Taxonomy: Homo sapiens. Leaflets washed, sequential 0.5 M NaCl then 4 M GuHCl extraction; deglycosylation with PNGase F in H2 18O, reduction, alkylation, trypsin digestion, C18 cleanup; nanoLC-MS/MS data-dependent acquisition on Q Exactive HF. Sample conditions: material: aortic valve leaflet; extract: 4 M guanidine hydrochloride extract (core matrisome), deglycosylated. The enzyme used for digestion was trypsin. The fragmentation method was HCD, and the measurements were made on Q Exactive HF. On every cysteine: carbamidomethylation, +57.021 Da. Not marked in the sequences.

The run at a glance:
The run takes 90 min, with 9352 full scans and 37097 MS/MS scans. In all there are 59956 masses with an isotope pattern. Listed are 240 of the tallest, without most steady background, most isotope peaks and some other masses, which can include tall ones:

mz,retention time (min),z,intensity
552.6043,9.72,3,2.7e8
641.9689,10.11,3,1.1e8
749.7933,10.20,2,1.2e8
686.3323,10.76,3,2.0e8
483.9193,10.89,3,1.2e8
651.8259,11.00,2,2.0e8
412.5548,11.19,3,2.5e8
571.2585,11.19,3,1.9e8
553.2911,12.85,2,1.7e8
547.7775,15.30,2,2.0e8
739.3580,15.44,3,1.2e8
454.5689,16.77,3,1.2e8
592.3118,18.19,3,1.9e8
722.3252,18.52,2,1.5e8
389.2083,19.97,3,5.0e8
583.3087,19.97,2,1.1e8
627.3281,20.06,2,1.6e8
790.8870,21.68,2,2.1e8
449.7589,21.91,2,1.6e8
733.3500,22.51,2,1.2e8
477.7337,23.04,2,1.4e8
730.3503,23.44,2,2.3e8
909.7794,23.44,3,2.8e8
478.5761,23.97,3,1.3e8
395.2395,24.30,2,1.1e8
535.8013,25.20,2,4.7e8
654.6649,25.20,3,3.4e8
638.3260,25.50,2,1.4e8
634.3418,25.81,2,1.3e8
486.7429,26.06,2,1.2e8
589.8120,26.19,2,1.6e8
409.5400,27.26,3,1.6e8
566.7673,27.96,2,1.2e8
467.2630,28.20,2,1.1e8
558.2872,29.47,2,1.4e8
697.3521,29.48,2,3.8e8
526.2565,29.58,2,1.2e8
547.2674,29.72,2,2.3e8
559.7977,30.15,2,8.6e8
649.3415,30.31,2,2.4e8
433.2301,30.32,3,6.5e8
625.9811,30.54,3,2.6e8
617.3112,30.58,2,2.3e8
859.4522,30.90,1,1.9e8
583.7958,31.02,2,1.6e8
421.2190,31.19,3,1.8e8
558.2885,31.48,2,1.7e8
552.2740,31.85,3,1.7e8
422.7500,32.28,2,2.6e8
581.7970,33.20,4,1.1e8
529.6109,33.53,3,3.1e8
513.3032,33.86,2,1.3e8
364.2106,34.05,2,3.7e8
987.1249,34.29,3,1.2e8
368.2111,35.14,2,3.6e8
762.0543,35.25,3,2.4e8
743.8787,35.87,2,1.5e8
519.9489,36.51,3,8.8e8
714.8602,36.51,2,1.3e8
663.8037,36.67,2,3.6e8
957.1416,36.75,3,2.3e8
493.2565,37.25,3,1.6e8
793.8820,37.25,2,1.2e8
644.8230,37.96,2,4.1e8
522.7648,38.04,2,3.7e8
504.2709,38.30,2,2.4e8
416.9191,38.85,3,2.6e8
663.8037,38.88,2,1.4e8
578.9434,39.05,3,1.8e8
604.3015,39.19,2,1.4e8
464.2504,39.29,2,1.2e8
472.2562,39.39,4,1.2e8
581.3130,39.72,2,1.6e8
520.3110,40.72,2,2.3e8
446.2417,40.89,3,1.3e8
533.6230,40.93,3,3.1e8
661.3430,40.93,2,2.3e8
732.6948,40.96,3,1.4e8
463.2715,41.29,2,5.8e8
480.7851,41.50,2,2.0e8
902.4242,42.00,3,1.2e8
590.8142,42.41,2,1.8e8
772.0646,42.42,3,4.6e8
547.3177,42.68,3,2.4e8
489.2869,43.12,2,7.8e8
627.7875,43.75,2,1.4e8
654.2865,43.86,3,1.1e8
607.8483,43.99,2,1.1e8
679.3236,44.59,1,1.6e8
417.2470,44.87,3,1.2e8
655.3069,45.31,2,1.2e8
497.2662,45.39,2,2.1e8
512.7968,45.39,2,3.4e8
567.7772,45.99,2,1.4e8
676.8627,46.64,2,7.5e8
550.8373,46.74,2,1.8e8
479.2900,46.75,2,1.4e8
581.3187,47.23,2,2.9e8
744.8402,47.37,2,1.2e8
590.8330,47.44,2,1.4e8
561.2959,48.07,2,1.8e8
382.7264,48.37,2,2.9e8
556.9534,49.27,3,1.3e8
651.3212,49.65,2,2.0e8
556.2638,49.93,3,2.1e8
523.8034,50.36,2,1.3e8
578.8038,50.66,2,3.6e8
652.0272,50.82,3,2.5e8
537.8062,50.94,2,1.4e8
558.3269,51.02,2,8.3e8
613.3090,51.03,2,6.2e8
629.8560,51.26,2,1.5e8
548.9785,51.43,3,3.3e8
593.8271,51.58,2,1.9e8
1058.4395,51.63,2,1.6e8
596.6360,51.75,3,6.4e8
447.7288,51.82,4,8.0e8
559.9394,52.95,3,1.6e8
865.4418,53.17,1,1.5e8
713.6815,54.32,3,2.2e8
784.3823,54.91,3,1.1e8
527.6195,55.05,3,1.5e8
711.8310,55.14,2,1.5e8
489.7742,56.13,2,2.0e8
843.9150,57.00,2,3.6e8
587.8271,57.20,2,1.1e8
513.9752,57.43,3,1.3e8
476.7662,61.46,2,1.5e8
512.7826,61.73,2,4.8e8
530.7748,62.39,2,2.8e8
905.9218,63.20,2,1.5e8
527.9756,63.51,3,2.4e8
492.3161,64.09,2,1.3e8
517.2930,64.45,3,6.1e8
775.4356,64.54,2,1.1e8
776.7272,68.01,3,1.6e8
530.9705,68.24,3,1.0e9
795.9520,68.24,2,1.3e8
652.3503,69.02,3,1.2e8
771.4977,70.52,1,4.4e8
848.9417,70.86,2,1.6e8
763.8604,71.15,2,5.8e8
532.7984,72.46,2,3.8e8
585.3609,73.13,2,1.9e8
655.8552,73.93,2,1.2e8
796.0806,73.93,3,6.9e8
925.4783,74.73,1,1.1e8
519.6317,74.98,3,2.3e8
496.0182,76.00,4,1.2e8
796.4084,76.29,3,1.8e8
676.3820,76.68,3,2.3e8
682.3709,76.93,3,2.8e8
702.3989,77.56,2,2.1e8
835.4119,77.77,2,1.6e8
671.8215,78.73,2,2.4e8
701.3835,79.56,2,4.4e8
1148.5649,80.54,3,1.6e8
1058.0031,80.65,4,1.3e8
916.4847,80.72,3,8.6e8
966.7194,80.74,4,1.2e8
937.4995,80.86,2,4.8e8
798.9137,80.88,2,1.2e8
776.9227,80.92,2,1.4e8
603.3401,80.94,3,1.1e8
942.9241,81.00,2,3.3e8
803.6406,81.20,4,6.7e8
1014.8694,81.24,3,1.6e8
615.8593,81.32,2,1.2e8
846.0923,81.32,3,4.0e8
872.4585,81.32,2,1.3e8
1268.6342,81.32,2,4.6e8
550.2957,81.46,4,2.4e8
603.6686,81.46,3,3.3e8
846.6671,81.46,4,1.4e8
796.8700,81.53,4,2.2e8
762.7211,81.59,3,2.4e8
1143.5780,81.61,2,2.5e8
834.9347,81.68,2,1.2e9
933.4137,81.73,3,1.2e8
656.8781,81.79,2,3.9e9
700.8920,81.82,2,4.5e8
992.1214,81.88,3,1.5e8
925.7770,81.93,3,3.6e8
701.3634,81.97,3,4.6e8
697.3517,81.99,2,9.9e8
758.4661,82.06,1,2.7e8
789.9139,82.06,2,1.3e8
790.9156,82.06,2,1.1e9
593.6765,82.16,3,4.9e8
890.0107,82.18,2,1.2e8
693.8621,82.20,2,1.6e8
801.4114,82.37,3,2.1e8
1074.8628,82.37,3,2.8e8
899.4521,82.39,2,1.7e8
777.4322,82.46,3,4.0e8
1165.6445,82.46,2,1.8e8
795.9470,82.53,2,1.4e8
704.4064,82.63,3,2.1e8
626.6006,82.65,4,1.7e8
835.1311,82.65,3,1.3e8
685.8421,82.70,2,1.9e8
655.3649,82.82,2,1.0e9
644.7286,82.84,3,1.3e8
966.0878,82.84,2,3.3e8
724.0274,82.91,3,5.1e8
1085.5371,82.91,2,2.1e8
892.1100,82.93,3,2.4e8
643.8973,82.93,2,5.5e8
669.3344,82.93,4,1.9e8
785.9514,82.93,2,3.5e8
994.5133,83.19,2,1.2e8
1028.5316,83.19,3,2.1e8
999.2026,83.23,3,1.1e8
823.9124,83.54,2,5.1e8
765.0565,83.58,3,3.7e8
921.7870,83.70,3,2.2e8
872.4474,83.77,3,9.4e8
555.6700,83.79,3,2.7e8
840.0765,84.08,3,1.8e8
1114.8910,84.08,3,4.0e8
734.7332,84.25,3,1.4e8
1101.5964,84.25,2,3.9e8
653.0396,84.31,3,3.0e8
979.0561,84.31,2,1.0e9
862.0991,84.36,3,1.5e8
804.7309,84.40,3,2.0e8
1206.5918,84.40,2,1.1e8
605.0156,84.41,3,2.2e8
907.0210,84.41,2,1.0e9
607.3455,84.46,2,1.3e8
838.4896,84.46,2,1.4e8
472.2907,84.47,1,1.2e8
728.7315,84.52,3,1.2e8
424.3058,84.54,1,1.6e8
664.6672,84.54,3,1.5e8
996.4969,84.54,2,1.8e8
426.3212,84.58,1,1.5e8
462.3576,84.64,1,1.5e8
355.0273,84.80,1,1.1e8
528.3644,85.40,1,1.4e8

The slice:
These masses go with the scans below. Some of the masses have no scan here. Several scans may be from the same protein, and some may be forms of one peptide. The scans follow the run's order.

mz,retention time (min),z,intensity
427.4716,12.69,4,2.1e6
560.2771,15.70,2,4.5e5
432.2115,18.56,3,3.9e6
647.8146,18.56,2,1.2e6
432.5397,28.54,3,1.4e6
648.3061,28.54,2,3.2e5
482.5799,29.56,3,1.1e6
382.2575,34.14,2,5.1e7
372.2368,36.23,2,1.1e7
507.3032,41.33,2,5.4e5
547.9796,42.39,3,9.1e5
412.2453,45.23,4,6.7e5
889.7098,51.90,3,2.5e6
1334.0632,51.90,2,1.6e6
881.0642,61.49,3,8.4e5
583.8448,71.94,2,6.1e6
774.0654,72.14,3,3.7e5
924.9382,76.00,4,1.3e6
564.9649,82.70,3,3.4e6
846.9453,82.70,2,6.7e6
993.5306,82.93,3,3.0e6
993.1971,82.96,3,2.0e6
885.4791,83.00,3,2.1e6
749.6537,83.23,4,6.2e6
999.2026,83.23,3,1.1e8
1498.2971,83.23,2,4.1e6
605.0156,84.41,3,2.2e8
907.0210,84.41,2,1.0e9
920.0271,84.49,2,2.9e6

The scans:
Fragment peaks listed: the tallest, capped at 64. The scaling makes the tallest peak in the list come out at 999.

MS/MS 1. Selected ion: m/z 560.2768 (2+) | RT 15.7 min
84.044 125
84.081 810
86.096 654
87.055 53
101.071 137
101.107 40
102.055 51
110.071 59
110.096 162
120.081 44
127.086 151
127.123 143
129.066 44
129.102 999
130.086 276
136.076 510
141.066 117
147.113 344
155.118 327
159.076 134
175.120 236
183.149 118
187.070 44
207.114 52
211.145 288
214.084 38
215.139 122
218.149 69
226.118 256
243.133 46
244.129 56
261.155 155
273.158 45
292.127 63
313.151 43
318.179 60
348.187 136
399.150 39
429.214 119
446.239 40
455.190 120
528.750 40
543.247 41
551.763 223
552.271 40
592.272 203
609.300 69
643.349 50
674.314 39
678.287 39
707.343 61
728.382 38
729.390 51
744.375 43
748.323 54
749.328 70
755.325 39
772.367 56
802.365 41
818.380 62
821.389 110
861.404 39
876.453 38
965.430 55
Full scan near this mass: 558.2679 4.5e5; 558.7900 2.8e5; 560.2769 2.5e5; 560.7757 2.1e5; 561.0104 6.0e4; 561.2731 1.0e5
Rank 1: (+26)-KYQYYSNK
Probability: 0.90
Protein: Phospholipase A2, membrane associated (PLA2G2A, P14555)
Fragment annotation:
y1: 147.113
y2: 261.155
y3: 348.187
y5: 674.314
y6: 802.365
y7: 965.430
b1: 155.118
b2: 318.179
b3: 446.239
b4: 609.300
b5: 772.367
y1-H2O: 129.102
y1-NH3: 130.086
y2-NH3: 244.129
b3-NH3: 429.214
b4-NH3: 592.272
b5-NH3: 755.325
a1: 127.123
a5: 744.375
prec-NH3++: 551.763
YQY internal: 455.190
imm. Q-NH3: 84.044
imm. K-NH3: 84.081
imm. N: 87.055
imm. Q: 101.071
imm. K: 101.107
imm. Y: 136.076

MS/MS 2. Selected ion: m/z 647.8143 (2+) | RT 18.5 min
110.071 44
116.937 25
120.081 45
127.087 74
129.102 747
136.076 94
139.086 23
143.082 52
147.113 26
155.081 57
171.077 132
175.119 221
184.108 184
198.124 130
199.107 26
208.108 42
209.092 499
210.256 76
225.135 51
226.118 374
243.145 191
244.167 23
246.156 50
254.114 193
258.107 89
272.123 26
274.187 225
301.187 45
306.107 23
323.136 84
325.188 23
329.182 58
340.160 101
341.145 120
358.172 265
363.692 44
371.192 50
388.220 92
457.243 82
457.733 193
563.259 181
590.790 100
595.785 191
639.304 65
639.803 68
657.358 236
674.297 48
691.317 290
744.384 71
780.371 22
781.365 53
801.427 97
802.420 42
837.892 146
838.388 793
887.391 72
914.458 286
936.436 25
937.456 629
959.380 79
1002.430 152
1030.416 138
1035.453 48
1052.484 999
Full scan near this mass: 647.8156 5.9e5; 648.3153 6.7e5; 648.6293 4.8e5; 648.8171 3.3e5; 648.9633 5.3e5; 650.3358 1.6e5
Rank 1: NKDVFQCEVR
Probability: 0.99
Protein: Glia-derived nexin (SERPINE2, P07093)
Fragment annotation:
y1: 175.119
y2: 274.187
y4: 563.259
y5: 691.317
y6: 838.388
y7: 937.456
y8: 1052.484
y9++: 590.790
b2: 243.145
b3: 358.172
b4: 457.243
y5-NH3: 674.297
y8-NH3: 1035.453
b2-H2O: 225.135
b2-NH3: 226.118
b3-H2O: 340.160
b3-NH3: 341.145
prec-NH3++: 639.304
imm. F: 120.081
prec-NH3++ isotope: 639.803

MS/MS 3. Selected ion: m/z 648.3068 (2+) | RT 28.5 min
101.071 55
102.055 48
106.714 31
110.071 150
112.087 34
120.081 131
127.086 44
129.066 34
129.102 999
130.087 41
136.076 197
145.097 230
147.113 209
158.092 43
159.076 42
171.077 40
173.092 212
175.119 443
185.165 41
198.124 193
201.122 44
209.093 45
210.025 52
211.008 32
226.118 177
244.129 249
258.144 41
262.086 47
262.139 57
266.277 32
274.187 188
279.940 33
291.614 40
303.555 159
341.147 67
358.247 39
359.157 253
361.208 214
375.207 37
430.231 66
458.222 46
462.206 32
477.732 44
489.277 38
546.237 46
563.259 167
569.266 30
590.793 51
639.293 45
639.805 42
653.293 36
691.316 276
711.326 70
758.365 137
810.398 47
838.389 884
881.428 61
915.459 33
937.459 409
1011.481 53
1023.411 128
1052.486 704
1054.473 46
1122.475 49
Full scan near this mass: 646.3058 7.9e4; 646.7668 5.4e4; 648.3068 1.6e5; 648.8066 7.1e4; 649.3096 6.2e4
Compared with scan 2, the neutral mass is about 0.98 Da heavier. The peaks in common include scan 2's y1, y2, y4, y5, y6, y7, y8 and y9++. Shifted by that mass: scan 2's b2 to 244.129, b3 to 359.157, b4 to 458.222.
Rank 1: N(deam)KDVFQCEVR
Probability: 0.99
Protein: Glia-derived nexin (SERPINE2, P07093)
Fragment annotation:
y1: 175.119
y2: 274.187
y4: 563.259
y5: 691.316
y6: 838.389
y7: 937.459
y8: 1052.486
y9++: 590.793
b2: 244.129
b3: 359.157
b4: 458.222
y1-NH3: 158.092
y4-NH3: 546.237
b2-H2O: 226.118
b3-H2O: 341.147
a4: 430.231
prec-H2O++: 639.293
prec-NH3++: 639.805
imm. Q: 101.071
imm. E: 102.055
imm. R-NH3: 112.087
imm. F: 120.081

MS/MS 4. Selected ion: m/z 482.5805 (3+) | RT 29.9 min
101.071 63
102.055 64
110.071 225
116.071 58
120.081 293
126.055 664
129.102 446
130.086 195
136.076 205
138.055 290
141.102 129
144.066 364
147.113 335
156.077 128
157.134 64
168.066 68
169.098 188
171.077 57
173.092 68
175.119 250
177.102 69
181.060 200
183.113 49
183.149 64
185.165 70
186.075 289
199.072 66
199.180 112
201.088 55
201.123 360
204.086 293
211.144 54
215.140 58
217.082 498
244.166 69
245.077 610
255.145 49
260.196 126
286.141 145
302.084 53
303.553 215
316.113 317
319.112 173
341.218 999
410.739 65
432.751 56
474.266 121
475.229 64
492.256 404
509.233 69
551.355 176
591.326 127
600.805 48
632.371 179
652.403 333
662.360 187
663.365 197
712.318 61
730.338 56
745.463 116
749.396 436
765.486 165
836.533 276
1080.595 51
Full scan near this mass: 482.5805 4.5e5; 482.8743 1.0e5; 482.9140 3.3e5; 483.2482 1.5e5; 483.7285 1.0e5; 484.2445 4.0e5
Rank 1: DEAIT(O-HexNAc1Hex1)PLPPK
Probability: 0.90
Protein: Mimecan (OGN, P20774)
Fragment annotation:
y1: 147.113
y2: 244.166
y3: 341.218
y5: 551.355
y6: 652.403
y7: 765.486
b2: 245.077
b3: 316.113
y1-H2O: 129.102
y1-NH3: 130.086
a2: 217.082
oxonium HexNAc fragment: 138.055
oxonium HexNAc fragment: 144.066
oxonium HexNAc-2H2O: 168.066
oxonium HexNAc-H2O: 186.075
oxonium HexNAc: 204.086
Y0: 1080.595
EA-CO internal: 173.092
PL-CO internal: 183.149
EA internal: 201.088
PL internal: 211.144
IT internal: 215.140
imm. E: 102.055

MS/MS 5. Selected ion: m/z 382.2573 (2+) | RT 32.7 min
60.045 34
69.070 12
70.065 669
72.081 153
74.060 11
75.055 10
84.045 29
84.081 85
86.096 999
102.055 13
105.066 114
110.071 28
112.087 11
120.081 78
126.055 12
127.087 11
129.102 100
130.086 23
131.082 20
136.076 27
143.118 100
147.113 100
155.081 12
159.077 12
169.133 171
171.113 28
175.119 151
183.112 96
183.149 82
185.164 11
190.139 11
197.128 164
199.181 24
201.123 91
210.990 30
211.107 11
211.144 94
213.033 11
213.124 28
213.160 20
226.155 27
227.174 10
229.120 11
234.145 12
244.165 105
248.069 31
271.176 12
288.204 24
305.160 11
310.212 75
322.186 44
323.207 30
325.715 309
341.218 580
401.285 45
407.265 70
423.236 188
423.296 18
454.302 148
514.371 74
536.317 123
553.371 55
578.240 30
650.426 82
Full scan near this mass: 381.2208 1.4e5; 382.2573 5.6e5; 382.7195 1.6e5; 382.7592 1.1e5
Rank 1: LPVLPPK
Probability: 0.99
Protein: Mimecan (OGN, P20774)
Fragment annotation:
y1: 147.113
y2: 244.165
y3: 341.218
y4: 454.302
y5: 553.371
y6: 650.426
y6++: 325.715
b2: 211.144
b3: 310.212
b4: 423.296
y1-H2O: 129.102
y1-NH3: 130.086
y2-H2O: 226.155
y3-H2O: 323.207
a2: 183.149
PV-CO internal: 169.133
VL-CO internal: 185.164
PV internal: 197.128
VL internal: 213.160
PVLP internal: 407.265
imm. P: 70.065
imm. V: 72.081
imm. K-NH3: 84.081
imm. L/I: 86.096

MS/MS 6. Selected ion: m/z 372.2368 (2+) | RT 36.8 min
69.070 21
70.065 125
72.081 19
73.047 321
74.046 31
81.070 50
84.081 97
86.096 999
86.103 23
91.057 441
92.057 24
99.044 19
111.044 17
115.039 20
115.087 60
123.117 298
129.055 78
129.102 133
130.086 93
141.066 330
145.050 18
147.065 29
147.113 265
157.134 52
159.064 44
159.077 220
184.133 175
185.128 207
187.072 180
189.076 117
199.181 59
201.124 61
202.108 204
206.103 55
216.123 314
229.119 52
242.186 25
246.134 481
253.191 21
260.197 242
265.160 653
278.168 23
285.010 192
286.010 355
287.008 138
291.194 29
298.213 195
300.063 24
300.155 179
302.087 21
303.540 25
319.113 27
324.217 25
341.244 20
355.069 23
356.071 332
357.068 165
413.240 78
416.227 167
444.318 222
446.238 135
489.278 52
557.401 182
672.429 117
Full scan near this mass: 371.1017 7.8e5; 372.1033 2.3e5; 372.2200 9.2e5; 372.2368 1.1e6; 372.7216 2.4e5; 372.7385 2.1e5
Rank 1: ADIALIK
Probability: 0.40
Alternatives: ADIALLK (0.40); ADIAILK (0.15)
Protein: Apolipoprotein(a) (LPA, P08519) (or a close relative)
Fragment annotation for the first candidate:
y1: 147.113
y2: 260.197
y4: 444.318
y5: 557.401
y6: 672.429
b2: 187.072
b3: 300.155
y1-H2O: 129.102
y1-NH3: 130.086
y2-H2O: 242.186
a2: 159.077
IAL internal: 298.213
DIAL internal: 413.240
imm. K-NH3: 84.081
imm. L/I: 86.096

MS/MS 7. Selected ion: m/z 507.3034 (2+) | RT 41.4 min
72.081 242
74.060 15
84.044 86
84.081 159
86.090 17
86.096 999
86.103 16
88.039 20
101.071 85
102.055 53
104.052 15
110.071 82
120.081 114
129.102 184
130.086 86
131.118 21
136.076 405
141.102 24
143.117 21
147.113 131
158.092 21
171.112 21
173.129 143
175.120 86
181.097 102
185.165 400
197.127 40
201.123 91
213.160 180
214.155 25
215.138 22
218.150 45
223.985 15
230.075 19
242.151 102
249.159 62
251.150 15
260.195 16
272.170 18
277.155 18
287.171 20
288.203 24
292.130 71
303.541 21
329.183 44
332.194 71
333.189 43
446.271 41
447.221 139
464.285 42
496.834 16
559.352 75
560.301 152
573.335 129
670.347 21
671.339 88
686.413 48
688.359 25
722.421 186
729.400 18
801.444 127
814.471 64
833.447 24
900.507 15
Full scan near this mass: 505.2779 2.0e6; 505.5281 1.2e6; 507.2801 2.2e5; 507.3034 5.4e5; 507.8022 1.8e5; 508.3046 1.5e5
Rank 1: LVLQIDNAK
Probability: 0.99
Protein: Keratin, type I cuticular Ha6 (KRT36, O76013) (or a close relative), a common contaminant
Fragment annotation:
y1: 147.113
y2: 218.150
y3: 332.194
y4: 447.221
y5: 560.301
y6: 688.359
y7: 801.444
y8: 900.507
b2: 213.160
y1-H2O: 129.102
y1-NH3: 130.086
y2-NH3: 201.123
y6-H2O: 670.347
y6-NH3: 671.339
a2: 185.165
LQ-CO internal: 214.155
DN internal: 230.075
LQ internal: 242.151
imm. V: 72.081
imm. Q-NH3: 84.044
imm. K-NH3: 84.081
imm. L/I: 86.096
imm. D: 88.039
imm. Q: 101.071

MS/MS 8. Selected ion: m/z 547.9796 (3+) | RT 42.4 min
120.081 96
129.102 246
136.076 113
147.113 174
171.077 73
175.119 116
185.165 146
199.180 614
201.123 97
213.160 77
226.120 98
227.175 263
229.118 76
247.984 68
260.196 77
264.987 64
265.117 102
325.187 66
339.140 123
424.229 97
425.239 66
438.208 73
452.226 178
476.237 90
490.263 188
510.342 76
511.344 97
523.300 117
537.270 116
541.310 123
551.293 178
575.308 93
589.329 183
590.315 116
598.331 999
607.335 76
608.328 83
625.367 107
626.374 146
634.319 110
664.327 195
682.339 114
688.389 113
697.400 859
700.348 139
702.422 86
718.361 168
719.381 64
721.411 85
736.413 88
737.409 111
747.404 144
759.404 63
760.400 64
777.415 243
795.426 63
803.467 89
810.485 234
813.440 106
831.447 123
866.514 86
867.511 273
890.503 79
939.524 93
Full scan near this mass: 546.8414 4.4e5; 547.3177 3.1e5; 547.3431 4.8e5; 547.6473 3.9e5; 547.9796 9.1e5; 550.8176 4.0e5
Rank 1: EVITQELEVPVEKK via the M+1 peak
Probability: 0.45
Protein: Membrane-anchored junction protein (MAJIN, Q3KP22), if the peptide is right
Fragment annotation:
y1: 147.113
b2: 229.118
b6: 700.348
b7: 813.440
y1-H2O: 129.102
y7-H2O: 810.485
b4-H2O: 425.239
b6-H2O: 682.339
b7-H2O: 795.426
a2: 201.123

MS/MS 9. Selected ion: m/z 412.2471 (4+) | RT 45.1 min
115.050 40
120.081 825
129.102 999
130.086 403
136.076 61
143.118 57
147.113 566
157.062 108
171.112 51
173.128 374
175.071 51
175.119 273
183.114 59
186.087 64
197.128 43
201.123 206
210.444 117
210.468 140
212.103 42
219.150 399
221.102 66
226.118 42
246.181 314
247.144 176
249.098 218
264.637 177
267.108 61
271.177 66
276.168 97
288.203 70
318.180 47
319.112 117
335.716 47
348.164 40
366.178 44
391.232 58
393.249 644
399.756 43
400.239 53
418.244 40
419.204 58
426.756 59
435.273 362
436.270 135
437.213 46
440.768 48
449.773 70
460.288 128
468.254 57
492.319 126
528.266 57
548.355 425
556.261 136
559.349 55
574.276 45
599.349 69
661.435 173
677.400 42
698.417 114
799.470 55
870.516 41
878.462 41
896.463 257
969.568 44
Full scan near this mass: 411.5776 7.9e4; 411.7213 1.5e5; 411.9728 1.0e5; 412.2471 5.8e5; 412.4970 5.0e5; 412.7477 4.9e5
Rank 1: KNKDIVTVANAVFVK
Probability: 0.99
Protein: Glia-derived nexin (SERPINE2, P07093)
Fragment annotation:
y1: 147.113
y2: 246.181
y3: 393.249
y3++: 197.128
y4: 492.319
y6: 677.400
b5: 599.349
b6: 698.417
b7: 799.470
b7++: 400.239
b8++: 449.773
b9: 969.568
y1-H2O: 129.102
y1-NH3: 130.086
b2-NH3: 226.118
b4-H2O: 468.254
b7-H2O++: 391.232
b8-H2O++: 440.768
AVF internal: 318.180
imm. F: 120.081

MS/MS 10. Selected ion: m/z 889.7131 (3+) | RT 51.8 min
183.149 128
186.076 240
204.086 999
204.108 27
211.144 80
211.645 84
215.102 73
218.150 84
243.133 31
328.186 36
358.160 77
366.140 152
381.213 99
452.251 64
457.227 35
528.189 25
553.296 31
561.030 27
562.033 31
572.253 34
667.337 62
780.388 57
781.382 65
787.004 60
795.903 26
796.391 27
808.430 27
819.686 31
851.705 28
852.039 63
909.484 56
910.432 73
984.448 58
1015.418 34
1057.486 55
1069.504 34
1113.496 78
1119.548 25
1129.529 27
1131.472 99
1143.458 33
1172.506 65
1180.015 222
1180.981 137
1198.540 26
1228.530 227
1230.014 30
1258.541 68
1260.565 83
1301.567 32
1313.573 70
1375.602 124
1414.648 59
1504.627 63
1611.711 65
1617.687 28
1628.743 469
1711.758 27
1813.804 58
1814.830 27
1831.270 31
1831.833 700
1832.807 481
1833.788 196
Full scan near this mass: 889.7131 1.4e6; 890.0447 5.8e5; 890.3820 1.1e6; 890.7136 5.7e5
Rank 1: VDLEDFENNTAYAK plus an N-glycan near 1038 Da; its composition is open
Probability: 0.90
Protein: Microfibril-associated glycoprotein 4 (MFAP4, P55083)
Fragment annotation:
y2: 218.150
y3: 381.213
y4: 452.251
y5: 553.296
y6: 667.337
y7: 781.382
y8: 910.432
y9: 1057.486
y10: 1172.506
y11: 1301.567
y12: 1414.648
b2: 215.102
b3: 328.186
b4: 457.227
b5: 572.253
oxonium HexNAc-H2O: 186.076
oxonium HexNAc: 204.086
oxonium HexHexNAc: 366.140
oxonium Hex2HexNAc: 528.189
Y4+++: 787.004
Y4++: 1180.015
Y0: 1628.743
Y1: 1831.833
LE internal: 243.133
DLE internal: 358.160

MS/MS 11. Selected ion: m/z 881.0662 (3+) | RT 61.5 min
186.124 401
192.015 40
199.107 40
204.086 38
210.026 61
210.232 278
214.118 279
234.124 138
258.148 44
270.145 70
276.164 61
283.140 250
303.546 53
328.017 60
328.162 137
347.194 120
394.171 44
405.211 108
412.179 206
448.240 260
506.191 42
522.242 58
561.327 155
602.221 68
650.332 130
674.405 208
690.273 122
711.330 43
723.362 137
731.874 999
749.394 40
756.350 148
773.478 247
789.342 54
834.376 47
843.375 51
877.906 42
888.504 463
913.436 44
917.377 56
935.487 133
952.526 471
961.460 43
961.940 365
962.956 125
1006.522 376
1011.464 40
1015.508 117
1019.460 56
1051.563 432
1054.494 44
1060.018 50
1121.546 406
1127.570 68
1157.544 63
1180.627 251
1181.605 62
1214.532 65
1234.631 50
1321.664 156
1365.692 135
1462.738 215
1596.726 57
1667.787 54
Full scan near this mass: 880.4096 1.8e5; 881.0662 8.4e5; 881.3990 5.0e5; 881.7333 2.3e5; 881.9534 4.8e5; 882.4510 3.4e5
Rank 1: NVNFEDPASACDSINAW(kyn)VKNETR
Probability: 0.80
Protein: Glia-derived nexin (SERPINE2, P07093), if the peptide is right
Fragment annotation:
y2: 276.164
y3: 405.211
y9: 1121.546
y10: 1234.631
y11: 1321.664
y13: 1596.726
y14: 1667.787
y14++: 834.376
y15++: 877.906
y16++: 913.436
y17++: 961.940
y18++: 1019.460
y20++: 1157.544
y21++: 1214.532
b2: 214.118
b3: 328.162
a2: 186.124
PASACD internal: 602.221

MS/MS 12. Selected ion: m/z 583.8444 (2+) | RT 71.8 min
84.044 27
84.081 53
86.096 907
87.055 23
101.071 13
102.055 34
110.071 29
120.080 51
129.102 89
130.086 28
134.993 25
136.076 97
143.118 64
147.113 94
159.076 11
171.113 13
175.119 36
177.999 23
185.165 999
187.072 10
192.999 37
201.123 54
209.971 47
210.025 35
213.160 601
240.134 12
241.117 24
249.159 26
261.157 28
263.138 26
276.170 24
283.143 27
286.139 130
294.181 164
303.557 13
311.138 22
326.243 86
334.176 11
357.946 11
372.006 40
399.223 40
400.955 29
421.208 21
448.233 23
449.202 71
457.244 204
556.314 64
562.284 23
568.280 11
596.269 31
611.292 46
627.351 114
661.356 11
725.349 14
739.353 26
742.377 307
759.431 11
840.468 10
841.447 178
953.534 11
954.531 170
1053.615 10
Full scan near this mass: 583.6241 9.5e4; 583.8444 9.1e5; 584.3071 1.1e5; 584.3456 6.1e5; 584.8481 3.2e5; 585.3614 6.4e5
Rank 1: LVLVN(deam)AVYFK
Probability: 0.99
Protein: Glia-derived nexin (SERPINE2, P07093) (or a close relative)
Fragment annotation:
y1: 147.113
y2: 294.181
y3: 457.244
y4: 556.314
y5: 627.351
y6: 742.377
y7: 841.447
y8: 954.531
b2: 213.160
b3: 326.243
y1-H2O: 129.102
y1-NH3: 130.086
y2-H2O: 276.170
y6-NH3: 725.349
a2: 185.165
AV-CO internal: 143.118
N(deam)A-CO internal: 159.076
AV internal: 171.113
N(deam)A internal: 187.072
VY internal: 263.138
YF-CO internal: 283.143
VN(deam)A internal: 286.139
YF internal: 311.138
AVY internal: 334.176
LVN(deam)A internal: 399.223
N(deam)AVY internal: 449.202
imm. K-NH3: 84.081
imm. L/I: 86.096
imm. F: 120.080
imm. Y: 136.076

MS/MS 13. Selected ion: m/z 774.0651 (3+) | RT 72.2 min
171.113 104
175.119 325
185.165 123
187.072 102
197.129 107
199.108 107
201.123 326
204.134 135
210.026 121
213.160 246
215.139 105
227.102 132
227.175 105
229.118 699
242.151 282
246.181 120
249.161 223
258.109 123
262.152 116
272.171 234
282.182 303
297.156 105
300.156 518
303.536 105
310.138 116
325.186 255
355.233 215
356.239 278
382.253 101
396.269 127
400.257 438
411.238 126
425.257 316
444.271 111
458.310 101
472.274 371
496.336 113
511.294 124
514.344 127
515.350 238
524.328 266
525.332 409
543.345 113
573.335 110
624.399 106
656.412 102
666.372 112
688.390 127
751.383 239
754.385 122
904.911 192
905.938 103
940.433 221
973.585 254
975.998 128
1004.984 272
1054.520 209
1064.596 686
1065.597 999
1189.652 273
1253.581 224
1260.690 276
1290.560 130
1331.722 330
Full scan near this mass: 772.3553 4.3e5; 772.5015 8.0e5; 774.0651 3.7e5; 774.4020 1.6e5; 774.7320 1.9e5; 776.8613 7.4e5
Rank 1: VLVSLSAGGRDEGN(deam)YLDDALVR
Probability: 0.40
Protein: Annexin A4 (ANXA4, P09525), if the peptide is right
Fragment annotation:
y1: 175.119
y4: 458.310
y5: 573.335
y19++: 1004.984
y20++: 1054.520
b2: 213.160
a2: 185.165

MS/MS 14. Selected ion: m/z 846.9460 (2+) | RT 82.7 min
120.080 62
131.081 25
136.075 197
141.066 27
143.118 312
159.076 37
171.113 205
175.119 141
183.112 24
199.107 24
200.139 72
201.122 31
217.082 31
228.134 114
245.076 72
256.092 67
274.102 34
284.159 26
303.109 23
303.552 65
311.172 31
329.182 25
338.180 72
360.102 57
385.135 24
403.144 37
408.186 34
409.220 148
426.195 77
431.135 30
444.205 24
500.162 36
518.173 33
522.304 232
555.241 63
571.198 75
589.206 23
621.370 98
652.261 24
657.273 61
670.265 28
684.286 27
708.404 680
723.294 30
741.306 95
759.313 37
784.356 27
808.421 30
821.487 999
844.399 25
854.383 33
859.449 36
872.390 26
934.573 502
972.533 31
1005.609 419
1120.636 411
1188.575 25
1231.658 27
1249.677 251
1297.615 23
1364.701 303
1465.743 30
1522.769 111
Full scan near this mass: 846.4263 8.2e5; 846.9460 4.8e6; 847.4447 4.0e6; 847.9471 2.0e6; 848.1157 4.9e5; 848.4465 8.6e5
Rank 1: GLGTDEDAIISVLAYR
Probability: 0.99
Protein: Annexin A4 (ANXA4, P09525)
Fragment annotation:
y1: 175.119
y2: 338.180
y3: 409.220
y4: 522.304
y5: 621.370
y6: 708.404
y7: 821.487
y8: 934.573
y9: 1005.609
y10: 1120.636
y11: 1249.677
y12: 1364.701
y13: 1465.743
y14: 1522.769
b2: 171.113
b3: 228.134
b4: 329.182
b5: 444.205
b8: 759.313
b9: 872.390
y11-H2O: 1231.658
b4-H2O: 311.172
b5-H2O: 426.195
b6-H2O: 555.241
b7-H2O: 670.265
b8-H2O: 741.306
b9-H2O: 854.383
a2: 143.118
a3: 200.139
a9: 844.399
GT-CO internal: 131.081
GT-H2O internal: 141.066
GT internal: 159.076
IS-H2O internal: 183.112
IS internal: 201.122
TD internal: 217.082
DE internal: 245.076
GTD-H2O internal: 256.092
GTD internal: 274.102
DED internal: 360.102
GTDE internal: 403.144
imm. Y: 136.075

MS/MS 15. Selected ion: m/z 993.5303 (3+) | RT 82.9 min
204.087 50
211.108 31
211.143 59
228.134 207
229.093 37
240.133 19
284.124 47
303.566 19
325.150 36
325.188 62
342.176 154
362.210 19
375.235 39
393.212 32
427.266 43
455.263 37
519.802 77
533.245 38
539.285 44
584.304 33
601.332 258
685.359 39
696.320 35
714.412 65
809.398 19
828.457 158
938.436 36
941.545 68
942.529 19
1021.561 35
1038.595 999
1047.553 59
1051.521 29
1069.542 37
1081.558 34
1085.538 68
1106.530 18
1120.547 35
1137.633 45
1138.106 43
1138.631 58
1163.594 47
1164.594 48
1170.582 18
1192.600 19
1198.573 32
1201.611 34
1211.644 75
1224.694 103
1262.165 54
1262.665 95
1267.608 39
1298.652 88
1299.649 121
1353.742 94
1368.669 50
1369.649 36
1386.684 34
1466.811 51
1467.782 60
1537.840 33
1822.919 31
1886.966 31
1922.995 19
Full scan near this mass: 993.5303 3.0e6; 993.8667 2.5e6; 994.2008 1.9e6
Rank 1: LNNLTFLYLDHN(-nh3)ALESVPLNLPESLR
Probability: 0.70
Protein: Mimecan (OGN, P20774), if the peptide is right
Fragment annotation:
y3: 375.235
y5: 601.332
y6: 714.412
y7: 828.457
y8: 941.545
y9: 1038.595
y9++: 519.802
y11: 1224.694
y12: 1353.742
y13: 1466.811
y14: 1537.840
y17: 1886.966
y22++: 1262.665
b2: 228.134
b3: 342.176
b4: 455.263
y5-NH3: 584.304
y9-NH3: 1021.561
b2-NH3: 211.108
b3-NH3: 325.150
b5-NH3: 539.285
b6-H2O: 685.359
b17-H2O: 1922.995
a4: 427.266
PL internal: 211.143
NN internal: 229.093
PLN internal: 325.188
LTF internal: 362.210

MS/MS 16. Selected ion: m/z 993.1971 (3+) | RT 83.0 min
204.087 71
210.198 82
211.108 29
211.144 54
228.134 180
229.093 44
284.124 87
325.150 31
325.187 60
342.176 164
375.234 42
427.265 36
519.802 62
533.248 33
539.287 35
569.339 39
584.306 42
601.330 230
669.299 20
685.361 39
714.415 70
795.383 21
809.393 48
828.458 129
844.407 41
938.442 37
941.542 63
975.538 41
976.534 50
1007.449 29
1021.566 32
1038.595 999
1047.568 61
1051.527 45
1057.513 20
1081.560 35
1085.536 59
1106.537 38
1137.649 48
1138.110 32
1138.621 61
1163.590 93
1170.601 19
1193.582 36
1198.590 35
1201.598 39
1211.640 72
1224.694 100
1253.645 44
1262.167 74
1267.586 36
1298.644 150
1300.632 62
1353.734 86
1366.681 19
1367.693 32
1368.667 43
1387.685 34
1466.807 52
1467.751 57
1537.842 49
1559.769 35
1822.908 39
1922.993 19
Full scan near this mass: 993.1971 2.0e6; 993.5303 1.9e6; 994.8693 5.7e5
Rank 1: LNNLTFLYLD(-h2o)HNALESVPLNLPESLR
Probability: 0.80
Protein: Mimecan (OGN, P20774), if the peptide is right
Fragment annotation:
y3: 375.234
y5: 601.330
y6: 714.415
y7: 828.458
y8: 941.542
y9: 1038.595
y9++: 519.802
y10: 1137.649
y10++: 569.339
y11: 1224.694
y12: 1353.734
y13: 1466.807
y14: 1537.842
y19++: 1081.560
y20++: 1138.110
y21++: 1211.640
y22++: 1262.167
b2: 228.134
b3: 342.176
y5-NH3: 584.306
y9-NH3: 1021.566
y22-NH3++: 1253.645
b2-NH3: 211.108
b3-NH3: 325.150
b5-NH3: 539.287
b6-H2O: 685.361
b16-H2O: 1822.908
PL internal: 211.144
NN internal: 229.093
PLN internal: 325.187
y20++ isotope: 1138.621

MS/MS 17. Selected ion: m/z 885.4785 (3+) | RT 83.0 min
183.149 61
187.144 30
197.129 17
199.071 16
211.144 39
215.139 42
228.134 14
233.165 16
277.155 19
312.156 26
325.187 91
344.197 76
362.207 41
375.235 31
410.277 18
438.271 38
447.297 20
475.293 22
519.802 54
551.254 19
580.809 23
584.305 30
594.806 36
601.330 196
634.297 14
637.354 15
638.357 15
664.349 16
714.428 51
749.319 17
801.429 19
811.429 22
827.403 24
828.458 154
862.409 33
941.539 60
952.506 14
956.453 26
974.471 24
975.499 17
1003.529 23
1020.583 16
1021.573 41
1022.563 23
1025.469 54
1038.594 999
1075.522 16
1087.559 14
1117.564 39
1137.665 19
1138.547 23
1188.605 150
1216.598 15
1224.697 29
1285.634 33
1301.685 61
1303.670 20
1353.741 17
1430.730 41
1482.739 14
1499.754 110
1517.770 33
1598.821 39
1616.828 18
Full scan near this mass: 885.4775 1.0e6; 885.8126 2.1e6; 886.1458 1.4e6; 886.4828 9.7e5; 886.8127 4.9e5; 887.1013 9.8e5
Rank 1: LTFLYLDHNALESVPLNLPESLR
Probability: 0.99
Protein: Mimecan (OGN, P20774)
Fragment annotation:
y3: 375.235
y5: 601.330
y7: 828.458
y8: 941.539
y9: 1038.594
y9++: 519.802
y10: 1137.665
y11: 1224.697
y12: 1353.741
y17++: 952.506
b2: 215.139
b3: 362.207
b4: 475.293
b5: 638.357
b8: 1003.529
b9: 1117.564
b10: 1188.605
b10++: 594.806
b11: 1301.685
b12: 1430.730
b13: 1517.770
b14: 1616.828
y5-NH3: 584.305
y7-NH3: 811.429
y9-H2O: 1020.583
y9-NH3: 1021.573
b2-H2O: 197.129
b3-H2O: 344.197
b13-H2O: 1499.754
b14-H2O: 1598.821
a2: 187.144
a4: 447.297
PL-CO internal: 183.149
PL internal: 211.144
LN internal: 228.134
LY internal: 277.155
PLN internal: 325.187
PLNL internal: 438.271

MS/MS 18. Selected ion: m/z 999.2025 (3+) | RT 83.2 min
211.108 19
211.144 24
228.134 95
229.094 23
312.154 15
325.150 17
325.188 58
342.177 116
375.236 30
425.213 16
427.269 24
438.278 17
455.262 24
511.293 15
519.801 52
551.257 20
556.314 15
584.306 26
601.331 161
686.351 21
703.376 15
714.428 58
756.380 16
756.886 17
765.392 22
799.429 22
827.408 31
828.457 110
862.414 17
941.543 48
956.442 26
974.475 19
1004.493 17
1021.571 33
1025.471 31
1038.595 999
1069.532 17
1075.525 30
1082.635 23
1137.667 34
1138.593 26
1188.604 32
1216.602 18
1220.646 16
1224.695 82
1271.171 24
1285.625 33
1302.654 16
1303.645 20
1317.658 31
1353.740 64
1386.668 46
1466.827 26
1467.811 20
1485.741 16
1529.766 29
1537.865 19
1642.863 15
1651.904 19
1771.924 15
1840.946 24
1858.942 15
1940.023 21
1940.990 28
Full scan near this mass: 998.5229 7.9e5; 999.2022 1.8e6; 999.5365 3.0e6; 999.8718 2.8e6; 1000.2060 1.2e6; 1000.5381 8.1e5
Relative to scan 17, this peptide measures about 341.17 Da heavier. The peaks in common include that scan's y5, y7, y8, y9, y9++, y10, y11 and y12. Shifted by that mass, divided by the ion's charge: scan 17's b2 to 556.314 (b5 here), b3 to 703.376 (b6 here), b10 to 1529.766 (b13 here), b10++ to 765.392 (b13++ here), b11 to 1642.863 (b14 here).
Rank 1: LNNLTFLYLDHNALESVPLNLPESLR
Probability: 0.99
Protein: Mimecan (OGN, P20774)
Fragment annotation:
y3: 375.236
y5: 601.331
y7: 828.457
y8: 941.543
y9: 1038.595
y9++: 519.801
y10: 1137.667
y11: 1224.695
y12: 1353.740
y13: 1466.827
y14: 1537.865
y15: 1651.904
y21++: 1220.646
y22++: 1271.171
b2: 228.134
b3: 342.177
b4: 455.262
b5: 556.314
b6: 703.376
b13: 1529.766
b13++: 765.392
b14: 1642.863
b16: 1858.942
y5-NH3: 584.306
y9-NH3: 1021.571
y9-NH3++: 511.293
y20-NH3++: 1138.593
b2-NH3: 211.108
b3-NH3: 325.150
b6-NH3: 686.351
b7-NH3: 799.429
b13-H2O++: 756.380
b13-NH3++: 756.886
b17-NH3: 1940.990
a4: 427.269
PL internal: 211.144
NN internal: 229.094
PLN internal: 325.188

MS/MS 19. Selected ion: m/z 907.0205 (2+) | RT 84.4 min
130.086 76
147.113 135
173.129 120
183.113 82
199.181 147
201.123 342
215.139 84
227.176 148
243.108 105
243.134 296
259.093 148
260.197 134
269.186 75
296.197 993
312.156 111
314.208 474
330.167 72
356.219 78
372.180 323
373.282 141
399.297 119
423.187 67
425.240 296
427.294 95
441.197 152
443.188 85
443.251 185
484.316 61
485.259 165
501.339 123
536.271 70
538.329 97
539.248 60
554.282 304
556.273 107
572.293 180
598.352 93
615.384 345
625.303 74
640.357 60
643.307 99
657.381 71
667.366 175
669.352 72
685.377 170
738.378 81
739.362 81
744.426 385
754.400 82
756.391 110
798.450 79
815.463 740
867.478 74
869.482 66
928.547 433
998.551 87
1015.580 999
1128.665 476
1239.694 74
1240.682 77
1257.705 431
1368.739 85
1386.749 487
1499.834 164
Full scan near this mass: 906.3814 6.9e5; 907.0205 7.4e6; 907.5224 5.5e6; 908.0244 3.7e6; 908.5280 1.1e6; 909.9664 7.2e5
Rank 1: LSLLEELSLAENQLLK
Probability: 0.99
Protein: Mimecan (OGN, P20774)
Fragment annotation:
y1: 147.113
y2: 260.197
y3: 373.282
y4: 501.339
y5: 615.384
y6: 744.426
y7: 815.463
y8: 928.547
y9: 1015.580
y10: 1128.665
y11: 1257.705
y12: 1386.749
y13: 1499.834
b2: 201.123
b3: 314.208
b4: 427.294
b6: 685.377
y1-NH3: 130.086
y4-NH3: 484.316
y5-NH3: 598.352
y9-NH3: 998.551
y11-H2O: 1239.694
y11-NH3: 1240.682
y12-H2O: 1368.739
b2-H2O: 183.113
b3-H2O: 296.197
b5-H2O: 538.329
b6-H2O: 667.366
b8-H2O: 867.478
a2: 173.129
a4: 399.297
a6: 657.381
LL-CO internal: 199.181
LE-CO internal: 215.139
LL internal: 227.176
NQ internal: 243.108
LE internal: 243.134
EE internal: 259.093
ELS-H2O internal: 312.156
ELS internal: 330.167
LLE internal: 356.219
LEE internal: 372.180
AENQ internal: 443.188
SLLE internal: 443.251
LLEE internal: 485.259

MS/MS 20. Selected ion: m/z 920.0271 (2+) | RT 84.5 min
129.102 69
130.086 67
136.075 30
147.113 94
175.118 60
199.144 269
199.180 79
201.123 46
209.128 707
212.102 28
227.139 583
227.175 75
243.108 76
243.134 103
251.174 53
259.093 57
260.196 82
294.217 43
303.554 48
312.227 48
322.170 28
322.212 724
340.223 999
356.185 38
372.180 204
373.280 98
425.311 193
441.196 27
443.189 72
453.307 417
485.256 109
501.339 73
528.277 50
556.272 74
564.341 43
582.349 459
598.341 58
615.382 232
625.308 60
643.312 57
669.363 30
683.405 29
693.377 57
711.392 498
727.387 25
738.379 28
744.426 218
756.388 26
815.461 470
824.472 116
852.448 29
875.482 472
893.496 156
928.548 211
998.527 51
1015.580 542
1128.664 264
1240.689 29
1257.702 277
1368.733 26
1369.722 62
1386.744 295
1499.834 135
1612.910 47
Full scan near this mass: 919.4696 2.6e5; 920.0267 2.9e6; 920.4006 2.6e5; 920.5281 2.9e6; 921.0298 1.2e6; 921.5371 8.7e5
Against scan 19, the neutral mass is about 26.01 Da heavier. Recurring here: scan 19's y6, y7, y8, y9, y10, y11, y12 and y13. Moved by the same mass: that scan's b2 to 227.139, b3 to 340.223, b4 to 453.307, b6 to 711.392.
Rank 1: (+26)-LSLLEELSLAENQLLK
Probability: 0.90
Protein: Mimecan (OGN, P20774)
Fragment annotation:
y1: 147.113
y2: 260.196
y3: 373.280
y4: 501.339
y5: 615.382
y6: 744.426
y7: 815.461
y8: 928.548
y9: 1015.580
y10: 1128.664
y11: 1257.702
y12: 1386.744
y13: 1499.834
y14: 1612.910
b2: 227.139
b3: 340.223
b4: 453.307
b5: 582.349
b6: 711.392
b7: 824.472
y1-H2O: 129.102
y1-NH3: 130.086
y11-NH3: 1240.689
y12-H2O: 1368.733
y12-NH3: 1369.722
b2-H2O: 209.128
b3-H2O: 322.212
b5-H2O: 564.341
b6-H2O: 693.377
b8-H2O: 893.496
a2: 199.144
a3: 312.227
a4: 425.311
LL-CO internal: 199.180
SL internal: 201.123
LL internal: 227.175
NQ internal: 243.108
LE internal: 243.134
EE internal: 259.093
AENQ internal: 443.189

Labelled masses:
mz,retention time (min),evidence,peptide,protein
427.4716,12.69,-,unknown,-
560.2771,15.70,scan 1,(+26)-KYQYYSNK,PLA2G2A
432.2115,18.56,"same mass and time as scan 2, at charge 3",NKDVFQCEVR,SERPINE2
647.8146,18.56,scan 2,NKDVFQCEVR,SERPINE2
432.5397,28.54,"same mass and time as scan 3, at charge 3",N(deam)KDVFQCEVR,SERPINE2
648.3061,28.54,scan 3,N(deam)KDVFQCEVR,SERPINE2
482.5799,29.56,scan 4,DEAIT(O-HexNAc1Hex1)PLPPK,OGN
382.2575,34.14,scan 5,LPVLPPK,OGN
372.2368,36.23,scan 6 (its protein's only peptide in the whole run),ADIALIK (I or L uncertain),LPA (or a close relative) (rests on one peptide)
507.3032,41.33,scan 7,LVLQIDNAK,"KRT36 (or a close relative), a contaminant"
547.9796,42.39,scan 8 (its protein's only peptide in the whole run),EVITQELEVPVEKK via the M+1 peak (only a guess),"MAJIN, if the peptide is right (rests on one peptide)"
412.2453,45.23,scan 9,KNKDIVTVANAVFVK,SERPINE2
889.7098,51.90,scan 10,"VDLEDFENNTAYAK with an N-glycan of about 1038 Da, composition not settled",MFAP4
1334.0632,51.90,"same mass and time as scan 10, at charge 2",VDLEDFENNTAYAK plus an N-glycan near 1038 Da; its composition is open,MFAP4
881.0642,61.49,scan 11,NVNFEDPASACDSINAW(kyn)VKNETR (uncertain),"SERPINE2, if the peptide is right"
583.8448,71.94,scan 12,LVLVN(deam)AVYFK,SERPINE2 (or a close relative)
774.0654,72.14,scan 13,VLVSLSAGGRDEGN(deam)YLDDALVR (only a guess),"ANXA4, if the peptide is right"
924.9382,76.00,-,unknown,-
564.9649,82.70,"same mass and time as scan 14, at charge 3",GLGTDEDAIISVLAYR,ANXA4
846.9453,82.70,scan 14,GLGTDEDAIISVLAYR,ANXA4
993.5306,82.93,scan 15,LNNLTFLYLDHN(-nh3)ALESVPLNLPESLR (uncertain),"OGN, if the peptide is right"
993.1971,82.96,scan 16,LNNLTFLYLD(-h2o)HNALESVPLNLPESLR (uncertain),"OGN, if the peptide is right"
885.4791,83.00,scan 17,LTFLYLDHNALESVPLNLPESLR,OGN
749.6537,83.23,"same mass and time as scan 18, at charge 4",LNNLTFLYLDHNALESVPLNLPESLR,OGN
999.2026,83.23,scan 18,LNNLTFLYLDHNALESVPLNLPESLR,OGN
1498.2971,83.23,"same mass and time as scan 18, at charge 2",LNNLTFLYLDHNALESVPLNLPESLR,OGN
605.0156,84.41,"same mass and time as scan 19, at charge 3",LSLLEELSLAENQLLK,OGN
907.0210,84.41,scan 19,LSLLEELSLAENQLLK,OGN
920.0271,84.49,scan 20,(+26)-LSLLEELSLAENQLLK,OGN

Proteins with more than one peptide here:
- Scans 2, 3, 9 and 12: 3 peptides of Glia-derived nexin (SERPINE2, P07093). These scans cover residues 103-117, 130-139 and 181-190 of its 398 residues. 1 of the peptides could also come from a close relative. Scan 11 may belong here too.
- Scans 4, 5, 17, 18, 19 and 20: 5 peptides of Mimecan (OGN, P20774). These scans cover residues 76-85, 166-188 and 212-237 of its 298 residues. Scans 15 and 16 may belong here too.